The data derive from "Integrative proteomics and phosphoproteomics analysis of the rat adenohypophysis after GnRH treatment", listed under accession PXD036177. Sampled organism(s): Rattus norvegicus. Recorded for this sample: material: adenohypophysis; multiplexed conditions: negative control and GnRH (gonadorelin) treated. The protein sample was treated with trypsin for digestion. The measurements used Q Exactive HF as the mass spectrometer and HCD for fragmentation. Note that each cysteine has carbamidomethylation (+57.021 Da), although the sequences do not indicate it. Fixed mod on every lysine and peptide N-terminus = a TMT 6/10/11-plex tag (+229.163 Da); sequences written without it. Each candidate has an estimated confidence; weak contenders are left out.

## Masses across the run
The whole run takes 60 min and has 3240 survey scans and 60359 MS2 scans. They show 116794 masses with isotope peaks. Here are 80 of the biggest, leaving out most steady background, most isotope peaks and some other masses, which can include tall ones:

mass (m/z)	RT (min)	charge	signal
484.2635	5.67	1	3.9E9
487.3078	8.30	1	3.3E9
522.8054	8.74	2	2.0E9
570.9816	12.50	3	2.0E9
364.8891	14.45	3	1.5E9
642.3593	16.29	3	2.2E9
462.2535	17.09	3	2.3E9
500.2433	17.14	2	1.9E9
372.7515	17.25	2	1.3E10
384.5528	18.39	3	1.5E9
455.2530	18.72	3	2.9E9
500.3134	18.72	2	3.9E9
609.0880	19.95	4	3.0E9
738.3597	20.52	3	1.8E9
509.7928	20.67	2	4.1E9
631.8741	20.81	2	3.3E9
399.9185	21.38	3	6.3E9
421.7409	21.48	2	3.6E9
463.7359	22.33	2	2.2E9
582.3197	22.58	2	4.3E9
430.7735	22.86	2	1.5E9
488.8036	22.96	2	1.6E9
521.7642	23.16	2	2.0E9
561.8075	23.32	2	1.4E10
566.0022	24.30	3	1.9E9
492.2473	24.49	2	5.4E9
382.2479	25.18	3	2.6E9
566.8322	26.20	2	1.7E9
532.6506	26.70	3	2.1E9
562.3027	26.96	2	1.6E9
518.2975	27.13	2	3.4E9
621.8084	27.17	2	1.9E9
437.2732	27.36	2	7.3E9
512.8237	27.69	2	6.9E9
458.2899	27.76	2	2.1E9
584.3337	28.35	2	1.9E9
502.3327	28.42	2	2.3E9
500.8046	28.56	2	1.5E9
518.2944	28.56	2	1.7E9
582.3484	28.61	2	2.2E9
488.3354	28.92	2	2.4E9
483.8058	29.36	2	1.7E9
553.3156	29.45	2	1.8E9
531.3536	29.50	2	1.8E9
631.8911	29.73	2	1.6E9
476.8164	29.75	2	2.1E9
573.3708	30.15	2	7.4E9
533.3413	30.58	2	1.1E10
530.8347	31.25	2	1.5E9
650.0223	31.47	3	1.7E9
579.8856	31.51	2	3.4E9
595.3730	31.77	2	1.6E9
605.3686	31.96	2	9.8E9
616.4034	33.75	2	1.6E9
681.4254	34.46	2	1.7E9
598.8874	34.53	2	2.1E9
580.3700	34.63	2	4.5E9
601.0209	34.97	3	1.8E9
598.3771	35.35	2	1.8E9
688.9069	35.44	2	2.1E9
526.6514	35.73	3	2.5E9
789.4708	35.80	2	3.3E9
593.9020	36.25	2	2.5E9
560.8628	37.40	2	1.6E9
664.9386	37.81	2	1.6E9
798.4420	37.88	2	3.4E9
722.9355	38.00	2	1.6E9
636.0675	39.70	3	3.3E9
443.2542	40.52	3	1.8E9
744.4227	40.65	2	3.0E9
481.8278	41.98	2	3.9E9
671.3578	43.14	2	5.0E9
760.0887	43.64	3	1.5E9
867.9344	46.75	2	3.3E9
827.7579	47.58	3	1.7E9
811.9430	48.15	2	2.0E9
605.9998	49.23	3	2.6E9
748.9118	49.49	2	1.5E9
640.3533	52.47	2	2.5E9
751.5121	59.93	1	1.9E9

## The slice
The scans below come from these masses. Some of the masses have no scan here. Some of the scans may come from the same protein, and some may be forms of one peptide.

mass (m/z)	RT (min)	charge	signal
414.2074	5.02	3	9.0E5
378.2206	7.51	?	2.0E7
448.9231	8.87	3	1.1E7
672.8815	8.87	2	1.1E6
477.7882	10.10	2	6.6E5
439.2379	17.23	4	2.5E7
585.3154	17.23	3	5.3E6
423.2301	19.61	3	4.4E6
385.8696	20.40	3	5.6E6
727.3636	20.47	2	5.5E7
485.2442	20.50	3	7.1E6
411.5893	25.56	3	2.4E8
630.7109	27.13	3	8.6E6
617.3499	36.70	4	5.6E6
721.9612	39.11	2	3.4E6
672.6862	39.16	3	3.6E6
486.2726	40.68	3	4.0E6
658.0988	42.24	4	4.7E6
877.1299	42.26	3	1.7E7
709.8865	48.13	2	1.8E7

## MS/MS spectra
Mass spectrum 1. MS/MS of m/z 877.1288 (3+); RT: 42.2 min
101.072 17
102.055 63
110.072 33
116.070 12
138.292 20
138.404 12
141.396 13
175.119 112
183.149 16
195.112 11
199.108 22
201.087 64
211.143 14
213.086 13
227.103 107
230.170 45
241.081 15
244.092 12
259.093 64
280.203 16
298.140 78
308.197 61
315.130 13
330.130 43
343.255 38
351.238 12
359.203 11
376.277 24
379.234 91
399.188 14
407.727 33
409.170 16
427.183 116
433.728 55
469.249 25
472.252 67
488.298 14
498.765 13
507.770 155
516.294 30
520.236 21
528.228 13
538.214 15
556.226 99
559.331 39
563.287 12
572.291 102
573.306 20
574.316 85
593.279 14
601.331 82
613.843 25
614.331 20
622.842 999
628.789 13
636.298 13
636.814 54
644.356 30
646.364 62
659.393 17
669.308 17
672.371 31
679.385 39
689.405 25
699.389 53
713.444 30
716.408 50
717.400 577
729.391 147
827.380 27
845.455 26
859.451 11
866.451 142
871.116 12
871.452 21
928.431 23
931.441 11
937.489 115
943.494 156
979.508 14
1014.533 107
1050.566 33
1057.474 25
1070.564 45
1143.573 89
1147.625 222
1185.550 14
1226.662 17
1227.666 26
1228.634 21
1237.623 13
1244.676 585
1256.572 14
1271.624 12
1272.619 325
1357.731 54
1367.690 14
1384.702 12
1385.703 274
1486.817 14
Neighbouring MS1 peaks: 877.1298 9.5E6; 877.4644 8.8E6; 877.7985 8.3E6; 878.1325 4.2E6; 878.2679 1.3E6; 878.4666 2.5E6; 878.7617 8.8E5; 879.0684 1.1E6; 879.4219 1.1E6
First choice: ISESAPEAEELPPIAHGAPITDR
Match confidence: 0.99
Source protein: Protein IMPACT (Impact, Q5GFD9)
Peak identities: 175.119 -> y1+, 601.331 -> y5+, 672.371 -> y6+, 729.391 -> y7+, 866.451 -> y8+, 433.728 -> y8++, 937.489 -> y9+, 469.249 -> y9++, 1050.566 -> y10+, 1147.625 -> y11+, 574.316 -> y11++, 1244.676 -> y12+, 622.842 -> y12++, 679.385 -> y13++, 1486.817 -> y14+, 343.255 -> b1+, 559.331 -> b3+, 646.364 -> b4+, 717.400 -> b5+, 943.494 -> b7+, 1014.533 -> b8+, 1143.573 -> b9+, 1272.619 -> b10+, 1385.703 -> b11+, 979.508 -> b17++, 1226.662 -> y12-H2O+, 613.843 -> y12-H2O++, 614.331 -> y12-NH3++, 699.389 -> b5-H2O+, 1367.690 -> b11-H2O+, 689.405 -> a5+, 871.452 -> precursor-NH3+++, 183.149 -> internal LP-CO, 195.112 -> internal PP, 199.108 -> internal PE-CO, 201.087 -> internal EA, 211.143 -> internal LP, 227.103 -> internal PE, 241.081 -> internal EE-H2O, 259.093 -> internal EE, 298.140 -> internal APE, 308.197 -> internal LPP, 330.130 -> internal EAE, 379.234 -> internal PPIA, 427.183 -> internal PEAE, 516.294 -> internal PPIAH, 556.226 -> internal PEAEE, 669.308 -> internal PEAEEL, 102.055 -> Imm-E, 110.072 -> Imm-H, 230.170 -> cleaved tag, 1227.666 -> y12-H2O+ iso1

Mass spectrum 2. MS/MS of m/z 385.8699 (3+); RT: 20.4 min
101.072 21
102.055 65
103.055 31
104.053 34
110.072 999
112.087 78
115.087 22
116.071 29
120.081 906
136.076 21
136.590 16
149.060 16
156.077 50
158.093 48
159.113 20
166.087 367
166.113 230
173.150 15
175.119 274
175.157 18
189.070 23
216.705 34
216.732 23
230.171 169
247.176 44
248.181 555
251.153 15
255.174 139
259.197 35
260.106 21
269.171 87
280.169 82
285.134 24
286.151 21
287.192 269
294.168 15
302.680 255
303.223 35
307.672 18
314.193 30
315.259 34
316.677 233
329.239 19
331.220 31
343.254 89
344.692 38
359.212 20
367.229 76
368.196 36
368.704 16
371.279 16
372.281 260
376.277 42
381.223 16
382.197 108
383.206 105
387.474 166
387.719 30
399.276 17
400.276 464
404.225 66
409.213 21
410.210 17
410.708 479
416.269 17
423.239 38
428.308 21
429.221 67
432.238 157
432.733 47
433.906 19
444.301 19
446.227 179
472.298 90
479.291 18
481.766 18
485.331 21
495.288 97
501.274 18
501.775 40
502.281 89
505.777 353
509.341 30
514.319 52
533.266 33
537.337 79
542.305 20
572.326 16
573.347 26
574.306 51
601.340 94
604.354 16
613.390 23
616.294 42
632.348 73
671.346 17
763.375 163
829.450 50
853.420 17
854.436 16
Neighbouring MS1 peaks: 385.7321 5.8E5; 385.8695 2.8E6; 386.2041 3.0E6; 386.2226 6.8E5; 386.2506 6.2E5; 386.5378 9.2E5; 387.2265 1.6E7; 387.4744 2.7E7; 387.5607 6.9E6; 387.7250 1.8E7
First choice: HQHMGAVF
Match confidence: 0.99
Source protein: Integrin alpha 3 variant B (Itga3, I4DUB5)
Peak identities: 166.087 -> y1+, 367.229 -> b1+, 495.288 -> b2+, 632.348 -> b3+, 316.677 -> b3++, 382.197 -> b4++, 410.708 -> b5++, 446.227 -> b6++, 307.672 -> b3-H2O++, 604.354 -> a3+, 260.106 -> internal MGA, 101.072 -> Imm-Q, 104.053 -> Imm-M, 110.072 -> Imm-H, 120.081 -> Imm-F, 230.171 -> cleaved tag

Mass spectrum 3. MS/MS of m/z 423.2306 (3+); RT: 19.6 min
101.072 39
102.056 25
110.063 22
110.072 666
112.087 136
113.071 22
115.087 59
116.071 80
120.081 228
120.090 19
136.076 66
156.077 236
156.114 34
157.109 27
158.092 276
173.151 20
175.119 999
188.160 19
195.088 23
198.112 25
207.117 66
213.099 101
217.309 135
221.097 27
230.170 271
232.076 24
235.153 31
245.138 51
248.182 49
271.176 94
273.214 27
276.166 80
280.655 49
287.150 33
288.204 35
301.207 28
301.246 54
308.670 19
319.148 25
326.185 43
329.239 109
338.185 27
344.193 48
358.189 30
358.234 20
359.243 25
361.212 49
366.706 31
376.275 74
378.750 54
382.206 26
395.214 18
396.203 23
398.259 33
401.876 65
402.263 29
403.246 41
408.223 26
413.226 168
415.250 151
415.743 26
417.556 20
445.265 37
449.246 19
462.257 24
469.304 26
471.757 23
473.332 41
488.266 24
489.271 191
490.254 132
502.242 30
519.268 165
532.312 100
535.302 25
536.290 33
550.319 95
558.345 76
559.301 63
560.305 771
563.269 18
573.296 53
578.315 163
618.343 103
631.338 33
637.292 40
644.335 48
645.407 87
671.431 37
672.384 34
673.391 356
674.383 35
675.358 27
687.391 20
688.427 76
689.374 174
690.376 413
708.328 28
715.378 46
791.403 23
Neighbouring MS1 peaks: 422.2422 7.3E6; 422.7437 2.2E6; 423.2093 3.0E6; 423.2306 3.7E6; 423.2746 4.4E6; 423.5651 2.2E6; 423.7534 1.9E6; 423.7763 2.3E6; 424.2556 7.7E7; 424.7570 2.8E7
First choice: ANYHQVLGH
Match confidence: 0.99
Source protein: DNA topoisomerase (Top3b, D4A9Z2)
Peak identities: 156.077 -> y1+, 213.099 -> y2+, 326.185 -> y3+, 690.376 -> y6+, 301.207 -> b1+, 415.250 -> b2+, 578.315 -> b3+, 715.378 -> b4+, 358.189 -> b4++, 471.757 -> b6++, 195.088 -> y2-H2O+, 536.290 -> y5-NH3+, 560.305 -> b3-H2O+, 273.214 -> a1+, 550.319 -> a3+, 417.556 -> precursor-NH3+++, 101.072 -> Imm-Q, 110.072 -> Imm-H, 136.076 -> Imm-Y, 230.170 -> cleaved tag

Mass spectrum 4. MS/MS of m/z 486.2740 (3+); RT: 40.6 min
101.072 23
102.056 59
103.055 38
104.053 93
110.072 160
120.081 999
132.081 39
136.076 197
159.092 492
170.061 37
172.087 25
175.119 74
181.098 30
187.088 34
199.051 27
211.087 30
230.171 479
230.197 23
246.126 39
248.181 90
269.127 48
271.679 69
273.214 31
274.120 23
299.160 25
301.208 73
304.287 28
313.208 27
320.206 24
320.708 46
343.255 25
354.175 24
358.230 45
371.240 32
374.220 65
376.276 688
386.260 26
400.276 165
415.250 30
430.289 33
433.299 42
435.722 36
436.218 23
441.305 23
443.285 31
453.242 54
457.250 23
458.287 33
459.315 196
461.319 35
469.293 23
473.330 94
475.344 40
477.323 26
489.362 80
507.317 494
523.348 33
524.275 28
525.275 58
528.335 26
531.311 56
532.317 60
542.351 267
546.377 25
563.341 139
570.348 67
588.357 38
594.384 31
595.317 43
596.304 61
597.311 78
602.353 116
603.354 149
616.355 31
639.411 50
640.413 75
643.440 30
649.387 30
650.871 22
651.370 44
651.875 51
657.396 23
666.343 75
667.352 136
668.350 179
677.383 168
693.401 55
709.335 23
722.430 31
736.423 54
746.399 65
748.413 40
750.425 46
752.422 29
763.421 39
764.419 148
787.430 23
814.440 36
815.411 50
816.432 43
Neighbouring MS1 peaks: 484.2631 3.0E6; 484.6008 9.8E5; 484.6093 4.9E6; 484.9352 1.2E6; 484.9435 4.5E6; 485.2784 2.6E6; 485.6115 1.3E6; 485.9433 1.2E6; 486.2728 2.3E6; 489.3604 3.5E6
First choice: AVYNSWMK
Match confidence: 0.99
Source protein: Peroxisomal trans-2-enoyl-CoA reductase (Pecr, Q9WVK3)
Peak identities: 376.276 -> y1+, 507.317 -> y2+, 693.401 -> y3+, 301.208 -> b1+, 400.276 -> b2+, 563.341 -> b3+, 677.383 -> b4+, 764.419 -> b5+, 746.399 -> b5-H2O+, 273.214 -> a1+, 649.387 -> a4+, 736.423 -> a5+, 104.053 -> Imm-M, 136.076 -> Imm-Y, 159.092 -> Imm-W, 230.171 -> cleaved tag

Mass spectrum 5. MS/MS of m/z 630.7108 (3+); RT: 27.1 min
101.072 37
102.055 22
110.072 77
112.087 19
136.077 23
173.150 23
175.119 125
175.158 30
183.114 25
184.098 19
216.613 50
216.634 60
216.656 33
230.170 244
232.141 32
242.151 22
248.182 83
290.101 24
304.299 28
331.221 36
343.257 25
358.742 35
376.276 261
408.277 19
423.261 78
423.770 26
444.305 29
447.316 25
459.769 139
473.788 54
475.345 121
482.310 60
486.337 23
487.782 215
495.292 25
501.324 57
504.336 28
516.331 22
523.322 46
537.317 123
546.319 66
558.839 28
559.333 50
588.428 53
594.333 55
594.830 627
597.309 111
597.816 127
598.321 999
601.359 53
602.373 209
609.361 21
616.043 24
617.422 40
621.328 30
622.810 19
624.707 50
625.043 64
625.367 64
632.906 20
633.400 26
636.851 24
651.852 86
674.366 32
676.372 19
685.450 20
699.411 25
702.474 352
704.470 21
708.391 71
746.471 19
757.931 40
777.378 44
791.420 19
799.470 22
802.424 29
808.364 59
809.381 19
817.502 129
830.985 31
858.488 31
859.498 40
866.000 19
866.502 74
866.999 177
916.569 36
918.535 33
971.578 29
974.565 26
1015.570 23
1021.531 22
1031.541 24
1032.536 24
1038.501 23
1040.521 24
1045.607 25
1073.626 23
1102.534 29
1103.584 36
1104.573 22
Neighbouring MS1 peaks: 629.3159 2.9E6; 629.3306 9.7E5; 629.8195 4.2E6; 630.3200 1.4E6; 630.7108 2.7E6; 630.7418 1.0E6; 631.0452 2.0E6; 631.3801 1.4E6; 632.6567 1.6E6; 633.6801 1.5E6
First choice: KEEEVN[Deamidated]NLVK
Match confidence: 0.99
Source protein: Peroxisomal trans-2-enoyl-CoA reductase (Pecr, Q9WVK3)
Peak identities: 376.276 -> y1+, 475.345 -> y2+, 588.428 -> y3+, 702.474 -> y4+, 817.502 -> y5+, 916.569 -> y6+, 1045.607 -> y7+, 358.742 -> b2++, 423.261 -> b3++, 974.565 -> b4+, 487.782 -> b4++, 1073.626 -> b5+, 537.317 -> b5++, 594.830 -> b6++, 651.852 -> b7++, 708.391 -> b8++, 757.931 -> b9++, 685.450 -> y4-NH3+, 624.707 -> precursor-H2O+++, 102.055 -> Imm-E, 230.170 -> cleaved tag, 625.043 -> precursor-H2O+++ iso1

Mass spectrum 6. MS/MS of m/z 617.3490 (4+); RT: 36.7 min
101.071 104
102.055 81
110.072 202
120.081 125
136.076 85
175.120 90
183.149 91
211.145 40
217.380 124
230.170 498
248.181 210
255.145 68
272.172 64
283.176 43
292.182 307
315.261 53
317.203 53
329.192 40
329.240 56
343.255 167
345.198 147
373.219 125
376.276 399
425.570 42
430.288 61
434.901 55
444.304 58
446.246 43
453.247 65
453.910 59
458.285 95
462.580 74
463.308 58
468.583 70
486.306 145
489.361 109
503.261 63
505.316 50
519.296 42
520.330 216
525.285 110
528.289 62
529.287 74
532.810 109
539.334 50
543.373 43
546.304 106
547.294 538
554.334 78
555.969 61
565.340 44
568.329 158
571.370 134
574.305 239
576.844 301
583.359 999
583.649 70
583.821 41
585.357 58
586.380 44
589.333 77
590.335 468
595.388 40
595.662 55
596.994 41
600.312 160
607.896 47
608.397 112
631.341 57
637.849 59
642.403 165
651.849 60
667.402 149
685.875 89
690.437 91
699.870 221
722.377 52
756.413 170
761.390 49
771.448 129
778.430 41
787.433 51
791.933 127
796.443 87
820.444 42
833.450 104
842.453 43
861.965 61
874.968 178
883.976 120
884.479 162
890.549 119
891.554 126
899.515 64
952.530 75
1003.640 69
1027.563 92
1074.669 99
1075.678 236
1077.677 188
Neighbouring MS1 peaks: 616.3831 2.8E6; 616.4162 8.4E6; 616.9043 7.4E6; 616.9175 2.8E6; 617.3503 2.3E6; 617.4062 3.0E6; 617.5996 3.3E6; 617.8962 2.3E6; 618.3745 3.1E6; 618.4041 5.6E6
First choice: DLLAEQQPHHLATTVPLTPR
Match confidence: 0.99
Source protein: Endonuclease/exonuclease/phosphatase family domain-containing protein 1 (Eepd1, Q5XI74)
Peak identities: 175.120 -> y1+, 272.172 -> y2+, 373.219 -> y3+, 486.306 -> y4+, 583.359 -> y5+, 292.182 -> y5++, 345.198 -> b1+, 458.285 -> b2+, 571.370 -> b3+, 642.403 -> b4+, 771.448 -> b5+, 899.515 -> b6+, 1027.563 -> b7+, 631.341 -> b9++, 699.870 -> b10++, 756.413 -> b11++, 791.933 -> b12++, 528.289 -> b12+++, 842.453 -> b13++, 595.662 -> b14+++, 255.145 -> y2-NH3+, 565.340 -> y5-H2O+, 283.176 -> y5-H2O++, 833.450 -> b13-H2O++, 883.976 -> b14-H2O++, 317.203 -> a1+, 430.288 -> a2+, 543.373 -> a3+, 101.071 -> Imm-Q, 102.055 -> Imm-E, 110.072 -> Imm-H, 230.170 -> cleaved tag, 884.479 -> b14-H2O++ iso1

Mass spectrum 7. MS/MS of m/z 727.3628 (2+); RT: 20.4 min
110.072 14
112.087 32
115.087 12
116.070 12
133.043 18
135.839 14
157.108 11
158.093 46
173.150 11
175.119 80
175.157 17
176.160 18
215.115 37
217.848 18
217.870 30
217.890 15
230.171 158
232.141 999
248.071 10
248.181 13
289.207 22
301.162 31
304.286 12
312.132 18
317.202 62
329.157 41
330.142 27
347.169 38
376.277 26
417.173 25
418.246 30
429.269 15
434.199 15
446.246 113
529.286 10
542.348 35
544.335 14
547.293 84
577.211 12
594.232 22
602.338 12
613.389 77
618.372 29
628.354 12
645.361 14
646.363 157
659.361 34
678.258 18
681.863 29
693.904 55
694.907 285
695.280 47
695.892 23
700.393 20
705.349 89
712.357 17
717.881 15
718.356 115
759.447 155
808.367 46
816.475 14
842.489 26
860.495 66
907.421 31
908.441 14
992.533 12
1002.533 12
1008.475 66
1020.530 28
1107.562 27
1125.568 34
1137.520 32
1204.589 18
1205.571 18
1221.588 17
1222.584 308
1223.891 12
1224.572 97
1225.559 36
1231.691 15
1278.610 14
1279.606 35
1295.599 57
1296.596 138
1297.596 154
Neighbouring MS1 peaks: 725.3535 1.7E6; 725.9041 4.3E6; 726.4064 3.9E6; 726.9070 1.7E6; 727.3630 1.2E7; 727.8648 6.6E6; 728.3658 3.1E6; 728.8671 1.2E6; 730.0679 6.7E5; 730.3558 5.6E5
First choice: SETVLTCSN[Deamidated]GR
Match confidence: 0.99
Source protein: Integrin alpha 3 variant B (Itga3, I4DUB5)
Peak identities: 175.119 -> y1+, 232.141 -> y2+, 347.169 -> y3+, 434.199 -> y4+, 594.232 -> y5+, 695.280 -> y6+, 808.367 -> y7+, 1008.475 -> y9+, 1137.520 -> y10+, 317.202 -> b1+, 446.246 -> b2+, 547.293 -> b3+, 646.363 -> b4+, 759.447 -> b5+, 860.495 -> b6+, 1020.530 -> b7+, 1107.562 -> b8+, 1222.584 -> b9+, 1279.606 -> b10+, 157.108 -> y1-H2O+, 158.093 -> y1-NH3+, 215.115 -> y2-NH3+, 329.157 -> y3-H2O+, 330.142 -> y3-NH3+, 417.173 -> y4-NH3+, 577.211 -> y5-NH3+, 678.258 -> y6-NH3+, 529.286 -> b3-H2O+, 628.354 -> b4-H2O+, 842.489 -> b6-H2O+, 289.207 -> a1+, 418.246 -> a2+, 618.372 -> a4+, 992.533 -> a7+, 718.356 -> precursor-H2O++, 248.071 -> internal CS, 112.087 -> Imm-R-NH3, 133.043 -> Imm-C(cam), 230.171 -> cleaved tag

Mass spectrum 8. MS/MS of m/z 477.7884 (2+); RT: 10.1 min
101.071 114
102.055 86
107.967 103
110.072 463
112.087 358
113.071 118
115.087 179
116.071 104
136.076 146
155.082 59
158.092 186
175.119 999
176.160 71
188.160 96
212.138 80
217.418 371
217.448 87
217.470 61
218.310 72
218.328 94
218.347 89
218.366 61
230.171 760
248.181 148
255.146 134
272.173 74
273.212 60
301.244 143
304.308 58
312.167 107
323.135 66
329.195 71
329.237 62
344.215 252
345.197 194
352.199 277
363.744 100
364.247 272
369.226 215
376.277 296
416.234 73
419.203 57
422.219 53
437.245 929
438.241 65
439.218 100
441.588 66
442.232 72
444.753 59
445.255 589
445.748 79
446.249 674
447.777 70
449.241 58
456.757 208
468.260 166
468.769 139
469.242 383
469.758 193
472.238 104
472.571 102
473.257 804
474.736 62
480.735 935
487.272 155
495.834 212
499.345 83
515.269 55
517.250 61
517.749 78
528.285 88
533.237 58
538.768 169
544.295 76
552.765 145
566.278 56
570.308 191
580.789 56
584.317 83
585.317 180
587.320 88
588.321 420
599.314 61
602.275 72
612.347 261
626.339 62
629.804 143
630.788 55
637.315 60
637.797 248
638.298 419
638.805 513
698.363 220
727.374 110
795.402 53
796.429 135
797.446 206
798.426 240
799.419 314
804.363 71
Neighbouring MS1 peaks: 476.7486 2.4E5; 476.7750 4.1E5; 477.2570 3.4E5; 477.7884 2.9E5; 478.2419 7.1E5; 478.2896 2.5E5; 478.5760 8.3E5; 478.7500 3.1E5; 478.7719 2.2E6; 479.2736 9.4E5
First choice: VGIHSGR
Match confidence: 0.70
Alternatives: another sequence or form (confidence 0.30)
Source protein: Adenylate cyclase type 6 (Adcy6, Q03343) (or a close relative), if the peptide is right
Peak identities: 175.119 -> y1+, 626.339 -> y6+, 329.237 -> b1+, 499.345 -> b3+, 158.092 -> y1-NH3+, 301.244 -> a1+, 110.072 -> Imm-H, 112.087 -> Imm-R-NH3, 230.171 -> cleaved tag
Likely also present: DAATPPR/2 at m/z 478.77, with 272.173 -> y2+, 369.226 -> y3+, 416.234 -> b2+, 487.272 -> b3+, 588.321 -> b4+, 612.347 -> y6+

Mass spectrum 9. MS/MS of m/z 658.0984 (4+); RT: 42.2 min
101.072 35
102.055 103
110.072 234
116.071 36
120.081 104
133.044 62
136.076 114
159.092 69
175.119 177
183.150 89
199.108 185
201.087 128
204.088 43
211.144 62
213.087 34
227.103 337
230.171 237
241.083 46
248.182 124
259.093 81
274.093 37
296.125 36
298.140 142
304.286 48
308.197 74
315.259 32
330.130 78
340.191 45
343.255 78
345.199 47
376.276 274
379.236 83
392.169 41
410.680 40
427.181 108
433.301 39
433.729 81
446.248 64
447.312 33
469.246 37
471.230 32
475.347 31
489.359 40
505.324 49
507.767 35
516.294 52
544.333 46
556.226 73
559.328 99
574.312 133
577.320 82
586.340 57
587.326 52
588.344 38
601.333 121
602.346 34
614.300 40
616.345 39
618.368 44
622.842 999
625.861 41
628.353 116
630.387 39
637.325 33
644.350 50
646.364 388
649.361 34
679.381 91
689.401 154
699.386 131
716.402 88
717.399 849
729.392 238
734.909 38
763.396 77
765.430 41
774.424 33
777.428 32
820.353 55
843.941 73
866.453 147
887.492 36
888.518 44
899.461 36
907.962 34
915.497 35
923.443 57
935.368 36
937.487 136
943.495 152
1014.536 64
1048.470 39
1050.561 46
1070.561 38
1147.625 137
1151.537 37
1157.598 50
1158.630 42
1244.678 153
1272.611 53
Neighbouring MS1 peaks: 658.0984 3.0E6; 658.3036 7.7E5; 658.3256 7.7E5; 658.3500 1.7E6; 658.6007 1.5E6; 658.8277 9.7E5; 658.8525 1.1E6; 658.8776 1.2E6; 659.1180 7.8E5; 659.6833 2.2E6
The same neutral mass as scan 1, at another charge and at about the same time. Shared peaks include that scan's y9+, y9++, y10+, y11+, y11++, y12+, y12++ and y13++.
First choice: ISESAPEAEELPPIAHGAPITDR
Match confidence: 0.99
Source protein: Protein IMPACT (Impact, Q5GFD9)
Peak identities: 175.119 -> y1+, 601.333 -> y5+, 729.392 -> y7+, 866.453 -> y8+, 433.729 -> y8++, 937.487 -> y9+, 469.246 -> y9++, 1050.561 -> y10+, 1147.625 -> y11+, 574.312 -> y11++, 1244.678 -> y12+, 622.842 -> y12++, 679.381 -> y13++, 843.941 -> y16++, 343.255 -> b1+, 559.328 -> b3+, 646.364 -> b4+, 717.399 -> b5+, 943.495 -> b7+, 1014.536 -> b8+, 1272.611 -> b10+, 734.909 -> y14-H2O++, 899.461 -> y17-H2O++, 628.353 -> b4-H2O+, 699.386 -> b5-H2O+, 315.259 -> a1+, 618.368 -> a4+, 689.401 -> a5+, 915.497 -> a7+, 183.150 -> internal LP-CO, 199.108 -> internal PE-CO, 201.087 -> internal EA, 211.144 -> internal LP, 227.103 -> internal PE, 241.083 -> internal EE-H2O, 259.093 -> internal EE, 298.140 -> internal APE, 308.197 -> internal LPP, 330.130 -> internal EAE, 379.236 -> internal PPIA, 427.181 -> internal PEAE, 516.294 -> internal PPIAH, 556.226 -> internal PEAEE, 102.055 -> Imm-E, 110.072 -> Imm-H, 230.171 -> cleaved tag
Likely also present: FAEWCLDYGAHGCR/3 at m/z 657.64, with 392.169 -> y3+, 577.320 -> b3+, 763.396 -> b4+, 820.353 -> y7+, 1048.470 -> y9+, 1151.537 -> b7+

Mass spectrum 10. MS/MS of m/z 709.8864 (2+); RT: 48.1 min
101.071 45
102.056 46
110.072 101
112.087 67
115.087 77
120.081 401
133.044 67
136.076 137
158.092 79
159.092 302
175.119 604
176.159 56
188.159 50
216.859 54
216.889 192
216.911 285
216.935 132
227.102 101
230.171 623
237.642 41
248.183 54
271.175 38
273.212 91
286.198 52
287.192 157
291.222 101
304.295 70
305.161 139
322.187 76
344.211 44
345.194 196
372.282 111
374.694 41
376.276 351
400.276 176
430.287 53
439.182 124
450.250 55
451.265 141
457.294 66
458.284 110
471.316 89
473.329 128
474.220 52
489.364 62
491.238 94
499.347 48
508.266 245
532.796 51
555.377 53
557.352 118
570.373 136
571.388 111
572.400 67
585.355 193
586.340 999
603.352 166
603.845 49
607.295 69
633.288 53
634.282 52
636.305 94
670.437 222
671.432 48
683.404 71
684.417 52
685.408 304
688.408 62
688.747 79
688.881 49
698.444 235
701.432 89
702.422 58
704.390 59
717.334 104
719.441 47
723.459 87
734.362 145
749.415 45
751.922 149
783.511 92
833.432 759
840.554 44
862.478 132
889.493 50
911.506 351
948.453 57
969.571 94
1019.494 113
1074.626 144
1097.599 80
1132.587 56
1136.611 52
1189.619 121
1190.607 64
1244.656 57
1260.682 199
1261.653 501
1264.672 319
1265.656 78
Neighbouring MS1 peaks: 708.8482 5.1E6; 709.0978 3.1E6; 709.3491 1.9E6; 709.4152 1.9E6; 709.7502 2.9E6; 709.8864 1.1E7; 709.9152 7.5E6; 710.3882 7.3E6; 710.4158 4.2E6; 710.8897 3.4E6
First choice: GIADVPEWFR
Match confidence: 0.99
Source protein: Acetoacetyl-CoA synthetase (Aacs, Q9JMI1)
Peak identities: 175.119 -> y1+, 322.187 -> y2+, 508.266 -> y3+, 734.362 -> y5+, 833.432 -> y6+, 948.453 -> y7+, 1019.494 -> y8+, 1132.587 -> y9+, 287.192 -> b1+, 400.276 -> b2+, 471.316 -> b3+, 586.340 -> b4+, 685.408 -> b5+, 911.506 -> b7+, 1097.599 -> b8+, 1244.656 -> b9+, 158.092 -> y1-NH3+, 305.161 -> y2-NH3+, 491.238 -> y3-NH3+, 717.334 -> y5-NH3+, 372.282 -> a2+, 102.056 -> Imm-E, 112.087 -> Imm-R-NH3, 120.081 -> Imm-F, 159.092 -> Imm-W, 230.171 -> cleaved tag
Likely also present: DLVLLGEQFR/2 at m/z 709.91, with 450.250 -> y3+, 458.284 -> b2+, 557.352 -> b3+, 670.437 -> b4+, 862.478 -> y7+, 1074.626 -> y9+

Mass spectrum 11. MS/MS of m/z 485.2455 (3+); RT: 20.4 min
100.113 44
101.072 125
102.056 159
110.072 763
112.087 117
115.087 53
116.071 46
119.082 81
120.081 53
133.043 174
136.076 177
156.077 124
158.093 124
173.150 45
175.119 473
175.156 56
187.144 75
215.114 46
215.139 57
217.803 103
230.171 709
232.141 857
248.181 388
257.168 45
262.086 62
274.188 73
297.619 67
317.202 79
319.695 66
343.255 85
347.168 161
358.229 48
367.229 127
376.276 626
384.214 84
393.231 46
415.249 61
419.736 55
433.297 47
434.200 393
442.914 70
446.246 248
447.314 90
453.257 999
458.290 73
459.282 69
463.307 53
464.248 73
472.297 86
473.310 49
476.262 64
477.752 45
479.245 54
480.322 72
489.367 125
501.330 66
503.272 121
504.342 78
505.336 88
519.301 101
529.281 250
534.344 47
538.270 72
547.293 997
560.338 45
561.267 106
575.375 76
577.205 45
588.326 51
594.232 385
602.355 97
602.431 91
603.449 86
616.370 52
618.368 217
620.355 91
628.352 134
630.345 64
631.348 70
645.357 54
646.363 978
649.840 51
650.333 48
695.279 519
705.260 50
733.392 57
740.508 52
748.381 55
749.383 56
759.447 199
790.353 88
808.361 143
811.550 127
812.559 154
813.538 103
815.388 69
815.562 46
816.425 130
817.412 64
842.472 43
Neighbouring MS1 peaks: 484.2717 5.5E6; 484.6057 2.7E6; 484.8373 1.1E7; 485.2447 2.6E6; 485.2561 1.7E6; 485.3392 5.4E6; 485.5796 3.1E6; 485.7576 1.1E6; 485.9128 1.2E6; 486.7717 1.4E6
Same neutral mass as scan 7, at another charge and at about the same time. Shared peaks include that scan's b5+, y1+, y2+, y3+, y4+, y5+, y6+ and y7+.
First choice: SETVLTCSN[Deamidated]GR
Match confidence: 0.99
Source protein: Integrin alpha 3 variant B (Itga3, I4DUB5)
Peak identities: 175.119 -> y1+, 232.141 -> y2+, 347.168 -> y3+, 434.200 -> y4+, 594.232 -> y5+, 297.619 -> y5++, 695.279 -> y6+, 808.361 -> y7+, 317.202 -> b1+, 446.246 -> b2+, 547.293 -> b3+, 646.363 -> b4+, 759.447 -> b5+, 158.093 -> y1-NH3+, 215.114 -> y2-NH3+, 577.205 -> y5-NH3+, 790.353 -> y7-H2O+, 529.281 -> b3-H2O+, 628.352 -> b4-H2O+, 519.301 -> a3+, 618.368 -> a4+, 479.245 -> precursor-H2O+++, 187.144 -> internal LT-CO, 215.139 -> internal LT, 262.086 -> internal TC, 102.056 -> Imm-E, 112.087 -> Imm-R-NH3, 133.043 -> Imm-C(cam), 230.171 -> cleaved tag

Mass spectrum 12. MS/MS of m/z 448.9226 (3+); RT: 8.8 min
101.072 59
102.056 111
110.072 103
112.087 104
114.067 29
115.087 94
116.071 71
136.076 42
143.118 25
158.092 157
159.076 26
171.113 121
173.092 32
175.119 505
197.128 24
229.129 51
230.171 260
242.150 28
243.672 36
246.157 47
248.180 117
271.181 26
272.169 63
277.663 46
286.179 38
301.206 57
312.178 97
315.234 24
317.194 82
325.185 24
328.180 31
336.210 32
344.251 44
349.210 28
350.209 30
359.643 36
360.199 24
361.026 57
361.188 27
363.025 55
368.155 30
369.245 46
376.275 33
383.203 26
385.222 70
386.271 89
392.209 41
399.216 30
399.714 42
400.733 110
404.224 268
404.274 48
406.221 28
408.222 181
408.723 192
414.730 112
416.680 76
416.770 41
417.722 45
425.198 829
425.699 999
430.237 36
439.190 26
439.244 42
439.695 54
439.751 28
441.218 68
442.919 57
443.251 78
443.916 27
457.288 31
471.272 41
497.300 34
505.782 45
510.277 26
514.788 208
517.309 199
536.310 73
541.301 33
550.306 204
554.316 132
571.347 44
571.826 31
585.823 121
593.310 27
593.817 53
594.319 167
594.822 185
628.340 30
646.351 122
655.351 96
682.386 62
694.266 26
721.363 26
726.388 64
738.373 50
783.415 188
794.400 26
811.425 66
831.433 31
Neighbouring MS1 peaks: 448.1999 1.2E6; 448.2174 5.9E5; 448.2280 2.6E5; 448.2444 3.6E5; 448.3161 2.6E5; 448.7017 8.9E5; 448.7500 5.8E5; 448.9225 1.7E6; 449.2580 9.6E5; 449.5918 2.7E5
First choice: RQGQELSAAR
Match confidence: 0.99
Source protein: UBX domain-containing protein 1 (Ubxn1, Q499N6)
Peak identities: 175.119 -> y1+, 246.157 -> y2+, 317.194 -> y3+, 404.224 -> y4+, 517.309 -> y5+, 646.351 -> y6+, 831.433 -> y8+, 386.271 -> b1+, 571.347 -> b3+, 286.179 -> b3++, 350.209 -> b4++, 414.730 -> b5++, 471.272 -> b6++, 514.788 -> b7++, 550.306 -> b8++, 585.823 -> b9++, 158.092 -> y1-NH3+, 229.129 -> y2-NH3+, 628.340 -> y6-H2O+, 497.300 -> b2-NH3+, 277.663 -> b3-NH3++, 682.386 -> b4-NH3+, 811.425 -> b5-NH3+, 406.221 -> b5-NH3++, 505.782 -> b7-H2O++, 541.301 -> b8-H2O++, 442.919 -> precursor-H2O+++, 443.251 -> precursor-NH3+++, 101.072 -> Imm-Q, 102.056 -> Imm-E, 112.087 -> Imm-R-NH3, 230.171 -> cleaved tag

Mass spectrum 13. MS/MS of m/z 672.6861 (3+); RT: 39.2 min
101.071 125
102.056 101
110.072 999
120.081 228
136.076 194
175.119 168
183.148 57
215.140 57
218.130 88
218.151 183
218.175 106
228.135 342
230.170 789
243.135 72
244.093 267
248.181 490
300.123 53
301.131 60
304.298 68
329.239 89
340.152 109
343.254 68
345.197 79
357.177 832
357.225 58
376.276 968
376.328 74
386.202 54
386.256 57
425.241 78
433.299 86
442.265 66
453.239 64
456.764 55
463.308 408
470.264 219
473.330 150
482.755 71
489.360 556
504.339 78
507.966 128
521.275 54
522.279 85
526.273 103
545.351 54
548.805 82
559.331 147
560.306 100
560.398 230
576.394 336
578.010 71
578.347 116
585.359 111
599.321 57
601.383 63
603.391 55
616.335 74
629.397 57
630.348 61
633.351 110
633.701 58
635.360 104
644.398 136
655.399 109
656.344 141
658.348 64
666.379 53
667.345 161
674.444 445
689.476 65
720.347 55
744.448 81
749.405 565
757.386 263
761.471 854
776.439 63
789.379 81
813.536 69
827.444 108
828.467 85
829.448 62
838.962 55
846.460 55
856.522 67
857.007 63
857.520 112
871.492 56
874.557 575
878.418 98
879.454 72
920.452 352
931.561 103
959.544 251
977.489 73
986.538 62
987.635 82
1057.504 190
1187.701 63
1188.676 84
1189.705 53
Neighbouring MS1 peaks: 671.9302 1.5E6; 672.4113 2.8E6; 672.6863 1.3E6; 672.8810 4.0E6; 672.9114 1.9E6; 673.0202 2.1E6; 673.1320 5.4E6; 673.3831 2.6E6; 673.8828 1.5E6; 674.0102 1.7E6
First choice: EYLNPLHYTGPPTER
Match confidence: 0.99
Source protein: B-TFIID TATA-box binding protein associated factor 1 (Btaf1, F1LW16)
Peak identities: 175.119 -> y1+, 599.321 -> y5+, 656.344 -> y6+, 757.386 -> y7+, 920.452 -> y8+, 1057.504 -> y9+, 522.279 -> b2+, 635.360 -> b3+, 749.405 -> b4+, 846.460 -> b5+, 959.544 -> b6+, 548.805 -> b7++, 102.056 -> Imm-E, 110.072 -> Imm-H, 136.076 -> Imm-Y, 230.170 -> cleaved tag

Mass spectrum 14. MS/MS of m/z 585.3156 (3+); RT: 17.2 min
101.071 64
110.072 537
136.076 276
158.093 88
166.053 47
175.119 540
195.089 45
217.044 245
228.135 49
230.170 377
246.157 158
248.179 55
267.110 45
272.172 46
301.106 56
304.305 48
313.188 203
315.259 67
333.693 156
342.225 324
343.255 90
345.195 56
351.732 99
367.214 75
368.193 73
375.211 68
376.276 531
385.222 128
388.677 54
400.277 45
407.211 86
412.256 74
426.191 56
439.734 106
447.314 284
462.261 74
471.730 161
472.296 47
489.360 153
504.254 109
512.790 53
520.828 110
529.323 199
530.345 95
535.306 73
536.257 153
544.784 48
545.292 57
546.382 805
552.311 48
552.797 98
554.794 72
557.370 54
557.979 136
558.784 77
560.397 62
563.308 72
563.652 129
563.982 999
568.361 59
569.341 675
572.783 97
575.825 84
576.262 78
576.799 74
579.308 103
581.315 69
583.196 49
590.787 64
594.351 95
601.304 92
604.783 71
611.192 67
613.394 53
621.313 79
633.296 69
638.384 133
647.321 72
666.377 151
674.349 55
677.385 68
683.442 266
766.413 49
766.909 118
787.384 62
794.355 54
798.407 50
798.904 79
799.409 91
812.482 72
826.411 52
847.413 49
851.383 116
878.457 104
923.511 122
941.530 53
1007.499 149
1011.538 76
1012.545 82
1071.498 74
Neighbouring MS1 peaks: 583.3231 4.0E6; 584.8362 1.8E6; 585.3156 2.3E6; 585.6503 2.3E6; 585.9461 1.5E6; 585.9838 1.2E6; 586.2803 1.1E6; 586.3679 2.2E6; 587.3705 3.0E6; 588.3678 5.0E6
First choice: IGEHM[Oxidation]EEHGIK
Match confidence: 0.99
Source protein: Thioredoxin reductase 1, cytoplasmic (Txnrd1, O89049)
Peak identities: 376.276 -> y1+, 489.360 -> y2+, 546.382 -> y3+, 683.442 -> y4+, 342.225 -> y4++, 812.482 -> y5+, 941.530 -> y6+, 544.784 -> y7++, 343.255 -> b1+, 400.277 -> b2+, 529.323 -> b3+, 666.377 -> b4+, 333.693 -> b4++, 407.211 -> b5++, 471.730 -> b6++, 1071.498 -> b7+, 536.257 -> b7++, 604.783 -> b8++, 633.296 -> b9++, 923.511 -> y6-H2O+, 462.261 -> y6-H2O++, 878.457 -> b6-CH4SO+, 1007.499 -> b7-CH4SO+, 315.259 -> a1+, 638.384 -> a4+, 563.982 -> precursor-CH4SO+++, 579.308 -> precursor-H2O+++, 110.072 -> Imm-H, 230.170 -> cleaved tag

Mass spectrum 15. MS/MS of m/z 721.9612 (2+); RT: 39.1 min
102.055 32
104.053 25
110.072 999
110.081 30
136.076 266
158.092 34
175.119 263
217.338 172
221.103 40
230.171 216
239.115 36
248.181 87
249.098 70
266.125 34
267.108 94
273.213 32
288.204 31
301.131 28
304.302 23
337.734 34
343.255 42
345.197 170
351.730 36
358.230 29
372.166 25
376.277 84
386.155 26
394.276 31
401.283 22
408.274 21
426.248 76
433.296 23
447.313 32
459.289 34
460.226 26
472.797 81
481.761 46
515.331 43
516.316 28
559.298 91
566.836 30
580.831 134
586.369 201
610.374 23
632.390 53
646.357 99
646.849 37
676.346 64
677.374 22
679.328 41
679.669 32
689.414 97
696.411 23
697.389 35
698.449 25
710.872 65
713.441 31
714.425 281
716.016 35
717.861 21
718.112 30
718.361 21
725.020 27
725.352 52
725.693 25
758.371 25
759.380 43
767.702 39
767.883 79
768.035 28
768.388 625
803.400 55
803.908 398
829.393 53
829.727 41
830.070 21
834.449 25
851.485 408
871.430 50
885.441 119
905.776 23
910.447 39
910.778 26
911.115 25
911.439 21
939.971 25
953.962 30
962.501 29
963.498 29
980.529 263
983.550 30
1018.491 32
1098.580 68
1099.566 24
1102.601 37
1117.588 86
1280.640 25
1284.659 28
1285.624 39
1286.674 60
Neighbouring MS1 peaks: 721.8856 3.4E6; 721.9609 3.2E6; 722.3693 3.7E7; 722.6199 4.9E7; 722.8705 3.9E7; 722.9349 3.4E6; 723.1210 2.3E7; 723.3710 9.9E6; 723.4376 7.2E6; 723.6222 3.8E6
First choice: QLNLIAQGK
Match confidence: 0.60
Alternatives: another sequence or form (confidence 0.40)
Source protein: DNA topoisomerase (Top3b, D4A9Z2), if the peptide is right
Peak identities: 376.277 -> y1+, 433.296 -> y2+, 632.390 -> y4+, 358.230 -> b1+, 698.449 -> b4+, 713.441 -> precursor-NH3++, 230.171 -> cleaved tag

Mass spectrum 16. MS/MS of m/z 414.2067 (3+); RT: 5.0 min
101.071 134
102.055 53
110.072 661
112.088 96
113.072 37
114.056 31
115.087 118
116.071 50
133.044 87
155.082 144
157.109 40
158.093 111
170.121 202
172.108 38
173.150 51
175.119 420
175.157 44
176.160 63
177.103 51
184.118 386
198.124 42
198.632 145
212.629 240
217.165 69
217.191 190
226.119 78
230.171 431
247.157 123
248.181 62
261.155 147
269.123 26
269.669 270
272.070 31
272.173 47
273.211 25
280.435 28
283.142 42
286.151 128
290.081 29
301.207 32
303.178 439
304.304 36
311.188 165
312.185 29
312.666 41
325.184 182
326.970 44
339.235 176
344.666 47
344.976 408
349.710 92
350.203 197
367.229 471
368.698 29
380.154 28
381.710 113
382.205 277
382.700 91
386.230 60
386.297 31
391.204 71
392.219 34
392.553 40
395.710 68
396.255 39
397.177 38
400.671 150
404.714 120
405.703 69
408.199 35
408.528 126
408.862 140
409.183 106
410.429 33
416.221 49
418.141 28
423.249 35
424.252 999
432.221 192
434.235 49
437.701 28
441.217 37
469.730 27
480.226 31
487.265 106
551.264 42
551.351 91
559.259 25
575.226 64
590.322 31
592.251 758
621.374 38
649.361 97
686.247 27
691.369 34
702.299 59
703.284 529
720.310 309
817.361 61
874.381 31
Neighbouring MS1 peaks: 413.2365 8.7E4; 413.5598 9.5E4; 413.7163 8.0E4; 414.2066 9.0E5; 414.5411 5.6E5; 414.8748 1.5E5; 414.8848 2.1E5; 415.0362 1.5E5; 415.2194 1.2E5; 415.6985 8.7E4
First choice: HGPQCEQR
Match confidence: 0.99
Source protein: Multiple epidermal growth factor-like domains protein 10 (Megf10, F1MAP4)
Peak identities: 175.119 -> y1+, 303.178 -> y2+, 432.221 -> y3+, 592.251 -> y4+, 720.310 -> y5+, 817.361 -> y6+, 409.183 -> y6++, 874.381 -> y7+, 437.701 -> y7++, 367.229 -> b1+, 184.118 -> b1++, 424.252 -> b2+, 212.629 -> b2++, 261.155 -> b3++, 649.361 -> b4+, 325.184 -> b4++, 157.109 -> y1-H2O+, 158.093 -> y1-NH3+, 286.151 -> y2-NH3+, 575.226 -> y4-NH3+, 702.299 -> y5-H2O+, 703.284 -> y5-NH3+, 400.671 -> y6-NH3++, 339.235 -> a1+, 396.255 -> a2+, 408.199 -> precursor-H2O+++, 408.528 -> precursor-NH3+++, 155.082 -> internal GP, 198.124 -> internal PQ-CO, 226.119 -> internal PQ, 272.070 -> internal CE-H2O, 283.142 -> internal GPQ, 290.081 -> internal CE, 418.141 -> internal QCE, 101.071 -> Imm-Q, 102.055 -> Imm-E, 110.072 -> Imm-H, 112.088 -> Imm-R-NH3, 133.044 -> Imm-C(cam), 230.171 -> cleaved tag, 408.862 -> precursor-NH3+++ iso1

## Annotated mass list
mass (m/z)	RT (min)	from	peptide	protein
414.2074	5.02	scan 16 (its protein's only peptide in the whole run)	HGPQCEQR	Megf10 (rests on one peptide)
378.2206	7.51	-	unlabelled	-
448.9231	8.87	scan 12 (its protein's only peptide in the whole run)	RQGQELSAAR	Ubxn1 (rests on one peptide)
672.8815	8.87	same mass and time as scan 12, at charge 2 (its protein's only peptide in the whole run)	RQGQELSAAR	Ubxn1 (rests on one peptide)
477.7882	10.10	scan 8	VGIHSGR (uncertain)	Adcy6 (or a close relative), if the peptide is right
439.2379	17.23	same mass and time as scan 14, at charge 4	IGEHM[Oxidation]EEHGIK	Txnrd1
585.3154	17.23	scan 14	IGEHM[Oxidation]EEHGIK	Txnrd1
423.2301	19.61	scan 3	ANYHQVLGH	Top3b
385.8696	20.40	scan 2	HQHMGAVF	Itga3
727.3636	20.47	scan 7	SETVLTCSN[Deamidated]GR	Itga3
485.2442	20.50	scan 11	SETVLTCSN[Deamidated]GR	Itga3
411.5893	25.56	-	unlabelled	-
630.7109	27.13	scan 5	KEEEVN[Deamidated]NLVK	Pecr
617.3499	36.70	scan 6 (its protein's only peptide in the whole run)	DLLAEQQPHHLATTVPLTPR	Eepd1 (rests on one peptide)
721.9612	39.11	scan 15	QLNLIAQGK (uncertain)	Top3b, if the peptide is right
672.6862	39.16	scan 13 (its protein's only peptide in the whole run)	EYLNPLHYTGPPTER	Btaf1 (rests on one peptide)
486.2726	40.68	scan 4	AVYNSWMK	Pecr
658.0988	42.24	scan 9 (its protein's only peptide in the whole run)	ISESAPEAEELPPIAHGAPITDR	Impact (rests on one peptide)
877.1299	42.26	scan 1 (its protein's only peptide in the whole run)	ISESAPEAEELPPIAHGAPITDR	Impact (rests on one peptide)
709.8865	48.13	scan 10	GIADVPEWFR	Aacs

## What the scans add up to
- Scans 2, 7 and 11: 2 peptides of Integrin alpha 3 variant B (Itga3, I4DUB5). These scans cover residues 275-282 and 899-909 of its 1067 residues.
- Scans 4 and 5: 2 peptides of Peroxisomal trans-2-enoyl-CoA reductase (Pecr, Q9WVK3). These scans cover residues 83-92 and 141-148 of its 303 residues.